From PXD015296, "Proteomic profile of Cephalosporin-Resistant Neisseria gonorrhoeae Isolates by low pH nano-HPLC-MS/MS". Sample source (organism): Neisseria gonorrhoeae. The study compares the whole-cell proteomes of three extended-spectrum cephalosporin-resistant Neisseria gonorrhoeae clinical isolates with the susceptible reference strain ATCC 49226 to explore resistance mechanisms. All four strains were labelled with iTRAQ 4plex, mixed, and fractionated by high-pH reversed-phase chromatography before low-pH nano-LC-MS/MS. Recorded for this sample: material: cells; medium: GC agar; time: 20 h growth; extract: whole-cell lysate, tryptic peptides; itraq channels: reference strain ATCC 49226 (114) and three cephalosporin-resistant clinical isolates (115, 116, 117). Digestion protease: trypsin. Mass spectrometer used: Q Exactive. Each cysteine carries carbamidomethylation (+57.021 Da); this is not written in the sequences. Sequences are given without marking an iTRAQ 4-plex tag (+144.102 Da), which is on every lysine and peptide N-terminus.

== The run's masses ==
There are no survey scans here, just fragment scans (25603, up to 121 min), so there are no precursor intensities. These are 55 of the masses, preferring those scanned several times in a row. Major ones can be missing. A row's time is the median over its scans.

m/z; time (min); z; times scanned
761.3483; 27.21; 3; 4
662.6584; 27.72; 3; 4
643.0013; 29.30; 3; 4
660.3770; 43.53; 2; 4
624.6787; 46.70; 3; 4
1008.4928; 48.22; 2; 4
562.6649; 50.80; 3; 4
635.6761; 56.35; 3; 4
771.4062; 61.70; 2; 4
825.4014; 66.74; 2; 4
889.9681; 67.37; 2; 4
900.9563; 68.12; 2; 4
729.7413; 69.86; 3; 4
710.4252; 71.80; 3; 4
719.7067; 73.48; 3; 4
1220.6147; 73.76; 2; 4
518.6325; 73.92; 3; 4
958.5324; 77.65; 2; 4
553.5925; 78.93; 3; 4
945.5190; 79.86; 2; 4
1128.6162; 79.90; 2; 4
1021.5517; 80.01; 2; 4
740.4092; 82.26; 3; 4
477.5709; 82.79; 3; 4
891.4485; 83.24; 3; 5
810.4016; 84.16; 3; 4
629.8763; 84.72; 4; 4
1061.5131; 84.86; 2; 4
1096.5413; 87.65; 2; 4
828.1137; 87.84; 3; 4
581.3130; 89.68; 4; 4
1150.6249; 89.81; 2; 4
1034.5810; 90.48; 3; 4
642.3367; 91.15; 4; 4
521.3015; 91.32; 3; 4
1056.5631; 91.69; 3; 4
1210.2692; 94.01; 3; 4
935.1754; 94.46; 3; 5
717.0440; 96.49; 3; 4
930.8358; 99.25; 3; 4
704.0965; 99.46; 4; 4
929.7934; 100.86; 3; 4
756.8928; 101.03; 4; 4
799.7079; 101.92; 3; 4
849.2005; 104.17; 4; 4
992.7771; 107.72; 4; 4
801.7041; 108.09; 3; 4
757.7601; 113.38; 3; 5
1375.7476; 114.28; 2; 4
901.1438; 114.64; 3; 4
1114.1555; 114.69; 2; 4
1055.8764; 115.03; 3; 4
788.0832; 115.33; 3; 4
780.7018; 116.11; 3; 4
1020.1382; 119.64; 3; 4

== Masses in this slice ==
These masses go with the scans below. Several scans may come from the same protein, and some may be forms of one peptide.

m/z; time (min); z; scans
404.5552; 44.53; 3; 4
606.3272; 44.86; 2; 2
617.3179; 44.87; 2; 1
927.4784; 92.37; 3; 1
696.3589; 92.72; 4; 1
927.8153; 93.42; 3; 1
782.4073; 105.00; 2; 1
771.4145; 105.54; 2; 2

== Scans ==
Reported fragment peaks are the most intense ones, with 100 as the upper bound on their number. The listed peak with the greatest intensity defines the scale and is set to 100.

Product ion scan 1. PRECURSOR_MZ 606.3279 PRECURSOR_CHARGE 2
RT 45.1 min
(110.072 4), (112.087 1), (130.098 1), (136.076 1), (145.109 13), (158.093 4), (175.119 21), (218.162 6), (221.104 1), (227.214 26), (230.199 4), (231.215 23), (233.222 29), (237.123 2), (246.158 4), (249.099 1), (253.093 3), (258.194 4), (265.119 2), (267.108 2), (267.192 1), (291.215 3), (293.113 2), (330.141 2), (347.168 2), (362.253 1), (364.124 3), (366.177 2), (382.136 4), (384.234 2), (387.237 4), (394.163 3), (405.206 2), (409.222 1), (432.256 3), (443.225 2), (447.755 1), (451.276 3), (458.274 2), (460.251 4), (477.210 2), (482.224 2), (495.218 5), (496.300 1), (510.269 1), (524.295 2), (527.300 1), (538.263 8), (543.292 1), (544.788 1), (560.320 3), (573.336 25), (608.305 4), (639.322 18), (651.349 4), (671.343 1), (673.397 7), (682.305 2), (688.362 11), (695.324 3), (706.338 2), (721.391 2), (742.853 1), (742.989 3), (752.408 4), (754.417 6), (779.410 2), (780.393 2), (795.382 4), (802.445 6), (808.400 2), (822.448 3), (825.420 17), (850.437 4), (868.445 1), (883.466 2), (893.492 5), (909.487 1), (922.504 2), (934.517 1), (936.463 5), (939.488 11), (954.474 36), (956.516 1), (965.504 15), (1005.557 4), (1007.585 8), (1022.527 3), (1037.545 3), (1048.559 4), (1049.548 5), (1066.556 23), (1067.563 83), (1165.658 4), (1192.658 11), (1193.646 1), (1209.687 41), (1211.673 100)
Identified fragments:
  175.12 y1 +R
  347.17 y3 +GD
  460.25 y4 +L
  573.34 y5 +L
  688.36 y6 +D
  825.42 y7 +H
  954.47 y8 +E
  258.19 b1 +I
  387.24 b2 +E
  524.30 b3 +H
  639.32 b4 +D
  752.41 b5 +L
  922.50 b7 +LG
  1037.55 b8 +D
  158.09 y1-17
  330.14 y3-17
  443.23 y4-17
  671.34 y6-17
  808.40 y7-17
  936.46 y8-18
  510.27 b8-18(2+)
  230.20 a1
  496.30 a3
  364.12 internal EHD-18
  366.18 internal HDL
  382.14 internal EHD
  495.22 internal EHDL
  110.07 imm(H)
  112.09 imm(R-17)
  145.11 whole tag
Interpretation: IEHDLLGDR
Chance of being right: 99%

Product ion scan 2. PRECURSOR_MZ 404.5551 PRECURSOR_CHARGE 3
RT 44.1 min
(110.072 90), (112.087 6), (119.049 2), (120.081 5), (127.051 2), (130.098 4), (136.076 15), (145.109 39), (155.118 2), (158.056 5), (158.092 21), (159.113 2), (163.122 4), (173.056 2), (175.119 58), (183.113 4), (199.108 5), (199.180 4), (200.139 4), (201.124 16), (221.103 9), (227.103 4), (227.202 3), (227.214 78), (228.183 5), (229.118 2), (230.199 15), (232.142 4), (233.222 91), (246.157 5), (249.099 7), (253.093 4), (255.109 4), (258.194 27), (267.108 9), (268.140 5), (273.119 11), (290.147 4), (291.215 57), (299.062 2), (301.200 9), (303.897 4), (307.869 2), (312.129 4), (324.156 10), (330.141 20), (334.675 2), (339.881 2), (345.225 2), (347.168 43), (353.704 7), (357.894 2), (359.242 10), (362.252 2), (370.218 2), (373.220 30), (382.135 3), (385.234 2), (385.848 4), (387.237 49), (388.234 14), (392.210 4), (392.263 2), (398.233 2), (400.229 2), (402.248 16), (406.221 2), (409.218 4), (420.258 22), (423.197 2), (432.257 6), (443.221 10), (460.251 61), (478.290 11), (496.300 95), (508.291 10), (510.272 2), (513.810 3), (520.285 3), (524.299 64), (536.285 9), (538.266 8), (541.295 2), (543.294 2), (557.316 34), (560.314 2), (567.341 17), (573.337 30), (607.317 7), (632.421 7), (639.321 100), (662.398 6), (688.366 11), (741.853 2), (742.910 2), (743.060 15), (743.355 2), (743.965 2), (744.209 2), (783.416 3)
Same neutral mass as scan 1, in a different charge state. Shared peaks include that scan's b2, b3, b4, y1, y3, y4, y5 and y6.
Identified fragments:
  175.12 y1 +R
  290.15 y2 +D
  347.17 y3 +G
  460.25 y4 +L
  573.34 y5 +L
  688.37 y6 +D
  258.19 b1 +I
  387.24 b2 +E
  524.30 b3 +H
  639.32 b4 +D
  158.09 y1-17
  273.12 y2-17
  330.14 y3-17
  443.22 y4-17
  510.27 b8-18(2+)
  230.20 a1
  359.24 a2
  496.30 a3
  173.06 internal GD
  201.12 internal DL-28
  229.12 internal DL
  249.10 internal EH-18
  253.09 internal HD
  267.11 internal EH
  382.14 internal EHD
  110.07 imm(H)
  112.09 imm(R-17)
  145.11 whole tag
Interpretation: IEHDLLGDR
Chance of being right: 99%

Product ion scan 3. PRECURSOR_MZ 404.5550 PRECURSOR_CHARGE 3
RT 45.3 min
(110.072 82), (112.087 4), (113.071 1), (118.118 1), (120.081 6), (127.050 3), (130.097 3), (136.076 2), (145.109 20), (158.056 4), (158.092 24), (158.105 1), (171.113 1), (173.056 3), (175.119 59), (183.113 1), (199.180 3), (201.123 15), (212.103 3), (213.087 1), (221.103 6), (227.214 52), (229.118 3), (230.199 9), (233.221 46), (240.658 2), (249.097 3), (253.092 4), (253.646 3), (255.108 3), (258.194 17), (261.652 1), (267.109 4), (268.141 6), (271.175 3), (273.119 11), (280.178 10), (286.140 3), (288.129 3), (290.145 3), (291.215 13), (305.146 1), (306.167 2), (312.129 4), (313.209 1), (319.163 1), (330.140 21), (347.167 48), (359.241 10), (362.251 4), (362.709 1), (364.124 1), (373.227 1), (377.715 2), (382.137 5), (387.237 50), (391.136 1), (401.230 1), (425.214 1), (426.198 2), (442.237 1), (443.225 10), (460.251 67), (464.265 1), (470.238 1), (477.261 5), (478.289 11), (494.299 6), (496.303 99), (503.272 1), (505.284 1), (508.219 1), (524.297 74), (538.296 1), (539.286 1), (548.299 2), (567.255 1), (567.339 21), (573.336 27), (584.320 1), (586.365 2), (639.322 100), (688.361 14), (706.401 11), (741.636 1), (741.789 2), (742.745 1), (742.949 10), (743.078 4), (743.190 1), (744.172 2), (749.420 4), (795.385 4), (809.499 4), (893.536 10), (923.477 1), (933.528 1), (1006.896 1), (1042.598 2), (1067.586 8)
Same precursor as scan 2. The peaks in common include that scan's b3, b4, y1, y2, y3, y4, y5 and y6.
Identified fragments:
  175.12 y1 +R
  290.15 y2 +D
  347.17 y3 +G
  460.25 y4 +L
  573.34 y5 +L
  688.36 y6 +D
  258.19 b1 +I
  387.24 b2 +E
  524.30 b3 +H
  639.32 b4 +D
  158.09 y1-17
  273.12 y2-17
  330.14 y3-17
  442.24 y4-18
  443.23 y4-17
  253.65 b3-18(2+)
  230.20 a1
  359.24 a2
  496.30 a3
  171.11 internal LG
  173.06 internal GD
  201.12 internal DL-28
  229.12 internal DL
  249.10 internal EH-18
  253.09 internal HD
  267.11 internal EH
  286.14 internal LGD
  364.12 internal EHD-18
  382.14 internal EHD
  110.07 imm(H)
  112.09 imm(R-17)
  145.11 whole tag
Interpretation: IEHDLLGDR
Chance of being right: 99%

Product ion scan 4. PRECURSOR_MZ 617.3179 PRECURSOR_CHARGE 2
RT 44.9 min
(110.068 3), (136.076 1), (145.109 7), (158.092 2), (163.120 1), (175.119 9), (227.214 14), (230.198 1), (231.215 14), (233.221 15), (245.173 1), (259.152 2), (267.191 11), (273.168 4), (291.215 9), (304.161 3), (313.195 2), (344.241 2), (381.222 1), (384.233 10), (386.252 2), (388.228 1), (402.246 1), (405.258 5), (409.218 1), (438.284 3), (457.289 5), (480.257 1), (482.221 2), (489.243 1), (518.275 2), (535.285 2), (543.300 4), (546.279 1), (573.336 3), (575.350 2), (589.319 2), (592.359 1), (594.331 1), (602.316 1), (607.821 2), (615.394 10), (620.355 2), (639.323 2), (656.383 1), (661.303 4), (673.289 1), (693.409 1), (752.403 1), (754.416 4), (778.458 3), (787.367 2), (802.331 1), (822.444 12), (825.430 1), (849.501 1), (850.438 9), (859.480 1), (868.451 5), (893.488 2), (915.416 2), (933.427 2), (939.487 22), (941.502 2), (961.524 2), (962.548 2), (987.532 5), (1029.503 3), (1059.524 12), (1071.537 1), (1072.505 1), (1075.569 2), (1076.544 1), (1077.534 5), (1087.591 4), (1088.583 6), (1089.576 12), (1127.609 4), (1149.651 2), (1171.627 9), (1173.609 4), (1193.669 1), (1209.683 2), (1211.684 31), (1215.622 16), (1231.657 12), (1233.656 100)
Identified fragments: none made
Interpretation: no confident match

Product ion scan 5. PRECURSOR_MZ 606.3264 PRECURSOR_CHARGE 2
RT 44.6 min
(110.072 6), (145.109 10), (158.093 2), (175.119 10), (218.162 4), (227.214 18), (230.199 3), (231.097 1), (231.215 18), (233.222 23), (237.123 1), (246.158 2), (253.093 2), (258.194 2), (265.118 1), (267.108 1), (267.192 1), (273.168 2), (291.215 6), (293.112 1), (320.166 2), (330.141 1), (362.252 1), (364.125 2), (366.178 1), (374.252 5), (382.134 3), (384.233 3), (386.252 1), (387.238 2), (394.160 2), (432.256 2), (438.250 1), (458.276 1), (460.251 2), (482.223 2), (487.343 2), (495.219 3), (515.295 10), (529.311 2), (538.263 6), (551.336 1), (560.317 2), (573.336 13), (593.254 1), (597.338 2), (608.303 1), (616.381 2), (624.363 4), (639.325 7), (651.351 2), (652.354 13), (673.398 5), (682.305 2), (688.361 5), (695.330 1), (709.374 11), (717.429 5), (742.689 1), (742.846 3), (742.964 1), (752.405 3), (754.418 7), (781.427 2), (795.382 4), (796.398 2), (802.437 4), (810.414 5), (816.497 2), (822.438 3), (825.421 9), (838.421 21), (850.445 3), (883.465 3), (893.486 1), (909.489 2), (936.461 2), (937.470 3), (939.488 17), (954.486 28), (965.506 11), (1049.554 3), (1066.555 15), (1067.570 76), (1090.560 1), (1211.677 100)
Same precursor as scan 1. Shared peaks include scan 1's b2, b4, b5, y1, y4, y5, y6 and y7.
Identified fragments:
  175.12 y1 +R
  460.25 y4 +LGD
  573.34 y5 +L
  688.36 y6 +D
  825.42 y7 +H
  258.19 b1 +I
  387.24 b2 +E
  639.33 b4 +HD
  320.17 b4(2+)
  752.41 b5 +L
  158.09 y1-17
  330.14 y3-17
  936.46 y8-18
  230.20 a1
  110.07 imm(H)
  145.11 whole tag
Interpretation: IEHDLLGDR
Chance of being right: 90%
Looks chimeric with: TYEIQASVR (2+, m/z 605.83): y4 432.26, b3 538.26, y5 560.32, b4 651.35, y6 673.40, y7 802.44, b6 850.45, b7 937.47, y8 965.51

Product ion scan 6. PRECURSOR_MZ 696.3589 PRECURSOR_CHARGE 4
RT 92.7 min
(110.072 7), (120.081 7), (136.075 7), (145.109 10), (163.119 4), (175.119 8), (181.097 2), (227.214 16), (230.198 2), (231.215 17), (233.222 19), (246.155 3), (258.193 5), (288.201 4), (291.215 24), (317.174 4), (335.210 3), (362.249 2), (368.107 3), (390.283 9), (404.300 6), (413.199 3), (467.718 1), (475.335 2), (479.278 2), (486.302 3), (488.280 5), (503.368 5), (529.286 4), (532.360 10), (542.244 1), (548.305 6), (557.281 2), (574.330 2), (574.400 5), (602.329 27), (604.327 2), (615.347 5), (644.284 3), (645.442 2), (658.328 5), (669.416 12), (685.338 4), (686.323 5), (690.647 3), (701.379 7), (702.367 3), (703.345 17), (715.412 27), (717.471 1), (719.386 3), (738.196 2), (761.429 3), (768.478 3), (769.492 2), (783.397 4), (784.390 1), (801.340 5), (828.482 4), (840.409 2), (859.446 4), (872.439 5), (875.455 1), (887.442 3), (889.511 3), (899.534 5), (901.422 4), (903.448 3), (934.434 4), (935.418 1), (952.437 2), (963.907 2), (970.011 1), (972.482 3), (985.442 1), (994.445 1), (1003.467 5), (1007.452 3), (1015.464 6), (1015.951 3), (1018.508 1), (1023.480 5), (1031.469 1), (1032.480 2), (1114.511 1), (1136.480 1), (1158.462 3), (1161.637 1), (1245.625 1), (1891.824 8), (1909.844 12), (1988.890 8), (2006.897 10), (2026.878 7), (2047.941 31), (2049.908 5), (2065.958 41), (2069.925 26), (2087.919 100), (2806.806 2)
Identified fragments:
  291.22 y1 +K
  404.30 y2 +L
  475.34 y3 +A
  532.36 y4 +G
  669.42 y5 +H
  335.21 y5(2+)
  768.48 y6 +V
  899.53 y7 +M
  1161.64 y9 +YV
  258.19 b1 +L
  488.28 b3 +TE
  602.33 b4 +N
  715.41 b5 +L
  828.48 b6 +I
  1245.63 b22(2+)
  903.45 y16-18(2+)
  230.20 a1
  574.33 a4
  110.07 imm(H)
  136.08 imm(Y)
  145.11 whole tag
Interpretation: LTENLIEATSDCGAYVMVHGALK isolated at M+2
Chance of being right: 99%

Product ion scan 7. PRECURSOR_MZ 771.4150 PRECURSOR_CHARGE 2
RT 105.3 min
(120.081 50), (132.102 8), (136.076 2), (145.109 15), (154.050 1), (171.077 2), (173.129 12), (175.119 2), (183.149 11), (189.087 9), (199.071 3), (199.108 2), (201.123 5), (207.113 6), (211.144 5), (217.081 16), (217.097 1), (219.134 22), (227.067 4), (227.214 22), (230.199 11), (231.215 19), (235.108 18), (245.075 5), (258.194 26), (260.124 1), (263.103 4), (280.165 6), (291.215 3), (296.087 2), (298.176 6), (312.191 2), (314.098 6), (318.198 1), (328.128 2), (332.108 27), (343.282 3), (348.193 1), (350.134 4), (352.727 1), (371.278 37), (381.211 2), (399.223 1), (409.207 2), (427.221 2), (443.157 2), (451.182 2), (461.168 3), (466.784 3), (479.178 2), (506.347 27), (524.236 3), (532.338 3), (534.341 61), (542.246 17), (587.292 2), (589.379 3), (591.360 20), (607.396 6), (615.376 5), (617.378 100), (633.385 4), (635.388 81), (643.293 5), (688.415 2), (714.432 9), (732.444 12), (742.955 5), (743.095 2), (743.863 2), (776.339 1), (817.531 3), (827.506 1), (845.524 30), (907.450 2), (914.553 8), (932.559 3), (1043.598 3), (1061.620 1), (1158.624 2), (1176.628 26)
Identified fragments:
  132.10 y1 +I
  219.13 y2 +S
  907.45 y8
  258.19 b1 +I
  371.28 b2 +L
  534.34 b3 +Y
  635.39 b4 +T
  732.44 b5 +P
  845.52 b6 +I
  932.56 b7 +S
  1176.63 b9 +ED
  201.12 y2-18
  348.19 y3-18
  617.38 b4-18
  714.43 b5-18
  914.55 b7-18
  1043.60 b8-18
  1158.62 b9-18
  230.20 a1
  343.28 a2
  506.35 a3
  607.40 a4
  817.53 a6
  183.15 internal PI-28
  189.09 internal SE-28
  199.07 internal SE-18
  199.11 internal TP
  207.11 internal FS-28
  211.14 internal PI
  217.08 internal SE
  217.10 internal FS-18
  227.07 internal ED-18
  235.11 internal FS
  245.08 internal ED
  263.10 internal DF
  280.17 internal PIS-18
  298.18 internal PIS
  312.19 internal TPI
  314.10 internal SED-18
  332.11 internal SED
  350.13 internal DFS
  399.22 internal TPIS
  427.22 internal PISE
  479.18 internal SEDF
  542.25 internal PISED
  120.08 imm(F)
  136.08 imm(Y)
  145.11 whole tag
Interpretation: ILYTPISEDFSI
Chance of being right: 99%

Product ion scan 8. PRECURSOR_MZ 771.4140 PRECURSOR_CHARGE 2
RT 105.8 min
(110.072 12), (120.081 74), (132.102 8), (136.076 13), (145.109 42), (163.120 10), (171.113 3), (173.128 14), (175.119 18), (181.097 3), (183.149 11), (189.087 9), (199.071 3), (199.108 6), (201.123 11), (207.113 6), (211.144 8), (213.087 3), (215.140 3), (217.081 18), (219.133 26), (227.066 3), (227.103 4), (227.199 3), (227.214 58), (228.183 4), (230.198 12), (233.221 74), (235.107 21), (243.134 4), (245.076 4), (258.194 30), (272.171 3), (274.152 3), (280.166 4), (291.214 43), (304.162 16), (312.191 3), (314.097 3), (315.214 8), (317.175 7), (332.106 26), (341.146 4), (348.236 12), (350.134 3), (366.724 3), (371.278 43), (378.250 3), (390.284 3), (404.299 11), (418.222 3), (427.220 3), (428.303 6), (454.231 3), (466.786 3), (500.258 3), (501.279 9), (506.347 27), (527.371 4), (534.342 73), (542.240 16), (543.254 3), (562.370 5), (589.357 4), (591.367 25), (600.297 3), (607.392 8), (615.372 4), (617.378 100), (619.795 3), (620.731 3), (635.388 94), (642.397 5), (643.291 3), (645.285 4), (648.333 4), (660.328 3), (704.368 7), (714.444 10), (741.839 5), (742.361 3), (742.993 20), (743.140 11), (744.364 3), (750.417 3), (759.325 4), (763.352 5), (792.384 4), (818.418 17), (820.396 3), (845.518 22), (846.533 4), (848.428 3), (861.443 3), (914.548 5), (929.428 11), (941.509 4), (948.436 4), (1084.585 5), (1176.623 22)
Same precursor as scan 7. The peaks in common include scan 7's b1, b2, b3, b4, b6, b9, y1 and y2.
Identified fragments:
  132.10 y1 +I
  219.13 y2 +S
  258.19 b1 +I
  371.28 b2 +L
  534.34 b3 +Y
  635.39 b4 +T
  845.52 b6 +PI
  1176.62 b9 +SED
  201.12 y2-18
  792.38 y7-18
  617.38 b4-18
  914.55 b7-18
  230.20 a1
  506.35 a3
  607.39 a4
  171.11 internal TP-28
  181.10 internal TP-18
  183.15 internal PI-28
  189.09 internal SE-28
  199.07 internal SE-18
  199.11 internal TP
  207.11 internal FS-28
  211.14 internal PI
  217.08 internal SE
  227.07 internal ED-18
  235.11 internal FS
  245.08 internal ED
  312.19 internal TPI
  314.10 internal SED-18
  332.11 internal SED
  350.13 internal DFS
  427.22 internal PISE
  120.08 imm(F)
  136.08 imm(Y)
  145.11 whole tag
Interpretation: ILYTPISEDFSI
Chance of being right: 99%

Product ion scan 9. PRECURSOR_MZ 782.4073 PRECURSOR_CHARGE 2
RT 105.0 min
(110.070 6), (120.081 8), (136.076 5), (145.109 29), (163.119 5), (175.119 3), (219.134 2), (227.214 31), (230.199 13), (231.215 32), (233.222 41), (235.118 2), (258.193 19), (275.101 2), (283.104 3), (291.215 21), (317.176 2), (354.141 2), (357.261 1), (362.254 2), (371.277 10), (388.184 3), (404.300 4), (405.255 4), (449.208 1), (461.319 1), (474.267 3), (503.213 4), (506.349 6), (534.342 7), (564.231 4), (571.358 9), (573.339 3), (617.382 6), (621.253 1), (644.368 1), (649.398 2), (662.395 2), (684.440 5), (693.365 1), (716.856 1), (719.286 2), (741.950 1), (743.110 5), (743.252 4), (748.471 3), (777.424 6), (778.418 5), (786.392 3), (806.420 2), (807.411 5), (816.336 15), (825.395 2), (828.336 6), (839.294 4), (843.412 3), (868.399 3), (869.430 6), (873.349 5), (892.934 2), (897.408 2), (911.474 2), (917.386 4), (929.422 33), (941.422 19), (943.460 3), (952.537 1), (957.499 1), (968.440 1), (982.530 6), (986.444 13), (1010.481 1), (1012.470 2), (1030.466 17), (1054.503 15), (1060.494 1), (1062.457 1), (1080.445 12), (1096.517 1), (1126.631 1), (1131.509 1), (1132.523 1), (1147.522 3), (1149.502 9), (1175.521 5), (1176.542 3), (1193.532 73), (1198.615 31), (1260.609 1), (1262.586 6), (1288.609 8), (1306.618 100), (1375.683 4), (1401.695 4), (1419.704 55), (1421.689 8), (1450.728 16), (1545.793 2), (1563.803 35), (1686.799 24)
Against scan 7, this peptide measures about 21.98 Da heavier. Recurring here: scan 7's b1, b2, b3 and y2. Shifted by that mass: that scan's b9 to 1198.62, y8 to 929.42.
Identified fragments:
  219.13 y2 +SI
  503.21 y4 +D[Cation:Na]F
  719.29 y6 +SE
  929.42 y8 +PI
  1030.47 y9 +T
  1193.53 y10 +Y
  1306.62 y11 +L
  258.19 b1 +I
  371.28 b2 +L
  534.34 b3 +Y
  1198.62 b9
  1175.52 y10-18
  1288.61 y11-18
  617.38 b4-18
  230.20 a1
  506.35 a3
  1563.80 p
  564.23 internal PISED[Cation:Na]
  120.08 imm(F)
  136.08 imm(Y)
  145.11 whole tag
Interpretation: ILYTPISEDFSI with a sodium ion in place of a proton (+21.982 Da); the site is not settled
Chance of being right: 90%

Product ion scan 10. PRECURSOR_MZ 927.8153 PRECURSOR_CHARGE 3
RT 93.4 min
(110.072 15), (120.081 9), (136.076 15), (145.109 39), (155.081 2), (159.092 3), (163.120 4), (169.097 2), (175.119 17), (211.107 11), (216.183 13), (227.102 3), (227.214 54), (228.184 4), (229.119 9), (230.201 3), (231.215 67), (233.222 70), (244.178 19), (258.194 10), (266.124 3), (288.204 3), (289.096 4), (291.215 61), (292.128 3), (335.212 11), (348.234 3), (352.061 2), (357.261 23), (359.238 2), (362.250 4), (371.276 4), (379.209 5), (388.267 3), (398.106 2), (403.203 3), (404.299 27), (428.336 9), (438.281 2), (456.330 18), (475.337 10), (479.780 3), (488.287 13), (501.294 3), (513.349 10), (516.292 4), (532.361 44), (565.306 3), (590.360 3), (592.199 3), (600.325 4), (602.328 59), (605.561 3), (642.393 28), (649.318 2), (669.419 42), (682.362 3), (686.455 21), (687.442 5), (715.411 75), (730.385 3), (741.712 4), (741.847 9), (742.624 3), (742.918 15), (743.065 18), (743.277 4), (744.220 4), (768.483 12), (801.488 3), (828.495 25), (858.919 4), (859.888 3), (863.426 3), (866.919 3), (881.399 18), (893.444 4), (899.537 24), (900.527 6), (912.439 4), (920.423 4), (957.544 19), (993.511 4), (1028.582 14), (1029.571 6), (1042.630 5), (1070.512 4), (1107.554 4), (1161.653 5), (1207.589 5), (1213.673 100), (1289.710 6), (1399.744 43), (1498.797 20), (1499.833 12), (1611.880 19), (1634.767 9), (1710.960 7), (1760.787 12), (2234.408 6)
Identified fragments:
  291.22 y1 +K
  404.30 y2 +L
  475.34 y3 +A
  532.36 y4 +G
  669.42 y5 +H
  335.21 y5(2+)
  768.48 y6 +V
  899.54 y7 +M
  1161.65 y9 +YV
  1289.71 y11 +GA
  912.44 y16(2+)
  258.19 b1 +L
  359.24 b2 +T
  488.29 b3 +E
  602.33 b4 +N
  715.41 b5 +L
  828.50 b6 +I
  957.54 b7 +E
  1028.58 b8 +A
  1634.77 y14-17
  230.20 a1
  266.12 internal HGA
  289.10 internal CGA
  292.13 internal GAY
  379.21 internal HGAL
  110.07 imm(H)
  136.08 imm(Y)
  145.11 whole tag
Interpretation: LTENLIEATSDCGAYVMVHGALK isolated at M+1
Chance of being right: 99%

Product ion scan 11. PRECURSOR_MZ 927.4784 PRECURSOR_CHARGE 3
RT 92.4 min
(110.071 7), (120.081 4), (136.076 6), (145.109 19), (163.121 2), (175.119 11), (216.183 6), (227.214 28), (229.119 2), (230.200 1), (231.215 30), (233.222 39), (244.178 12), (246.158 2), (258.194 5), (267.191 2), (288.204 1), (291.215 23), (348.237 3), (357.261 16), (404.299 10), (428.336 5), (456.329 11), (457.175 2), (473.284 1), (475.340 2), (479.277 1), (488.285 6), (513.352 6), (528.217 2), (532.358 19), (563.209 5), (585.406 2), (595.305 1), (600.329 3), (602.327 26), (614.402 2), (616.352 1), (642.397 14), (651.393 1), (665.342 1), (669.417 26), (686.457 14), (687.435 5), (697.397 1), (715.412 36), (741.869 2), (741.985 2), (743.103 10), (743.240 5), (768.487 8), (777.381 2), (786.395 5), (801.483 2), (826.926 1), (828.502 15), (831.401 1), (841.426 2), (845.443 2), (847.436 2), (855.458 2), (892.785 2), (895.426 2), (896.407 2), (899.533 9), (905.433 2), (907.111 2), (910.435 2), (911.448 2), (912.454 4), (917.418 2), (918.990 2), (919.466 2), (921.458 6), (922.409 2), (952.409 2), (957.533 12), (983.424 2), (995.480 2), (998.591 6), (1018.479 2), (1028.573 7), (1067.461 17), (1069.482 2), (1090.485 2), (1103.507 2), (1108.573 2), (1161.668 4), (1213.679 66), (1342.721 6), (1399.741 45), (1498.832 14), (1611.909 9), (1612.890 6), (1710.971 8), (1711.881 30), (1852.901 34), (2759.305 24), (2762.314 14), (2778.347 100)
Identified fragments:
  291.22 y1 +K
  404.30 y2 +L
  475.34 y3 +A
  532.36 y4 +G
  669.42 y5 +H
  768.49 y6 +V
  899.53 y7 +M
  998.59 y8 +V
  1161.67 y9 +Y
  912.45 y16(2+)
  258.19 b1 +L
  488.29 b3 +TE
  602.33 b4 +N
  715.41 b5 +L
  828.50 b6 +I
  957.53 b7 +E
  1028.57 b8 +A
  697.40 b5-18
  230.20 a1
  110.07 imm(H)
  136.08 imm(Y)
  145.11 whole tag
Interpretation: LTENLIEATSDCGAYVMVHGALK
Chance of being right: 99%
Looks chimeric with: VLVGEPSVEDTIAILR (2+, m/z 928.04): y1 175.12, y2 288.20, b2 357.26, b3 456.33, b4 513.35, y5 585.41, b5 642.40, y6 686.46, y7 801.48, y11 1213.68, y12 1342.72, y13 1399.74, y15 1611.91

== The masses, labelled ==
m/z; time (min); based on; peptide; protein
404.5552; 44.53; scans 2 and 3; IEHDLLGDR; aspA
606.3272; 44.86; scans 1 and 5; IEHDLLGDR; aspA
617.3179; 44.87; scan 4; no label; -
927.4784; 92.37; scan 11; LTENLIEATSDCGAYVMVHGALK; aspA
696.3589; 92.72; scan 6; LTENLIEATSDCGAYVMVHGALK isolated at M+2; aspA
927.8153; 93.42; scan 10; LTENLIEATSDCGAYVMVHGALK isolated at M+1; aspA
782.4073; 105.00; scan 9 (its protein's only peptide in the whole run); ILYTPISEDFSI, carrying a sodium ion in place of a proton (+21.982 Da) at an undetermined site; cysB (rests on one peptide)
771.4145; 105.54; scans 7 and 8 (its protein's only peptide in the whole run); ILYTPISEDFSI; cysB (rests on one peptide)

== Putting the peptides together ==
- Scans 1, 2, 3, 5, 6, 10 and 11: 2 peptides of Aspartate ammonia-lyase (aspA, A0AB74EM05). These scans cover residues 21-29 and 277-299 of its 481 residues.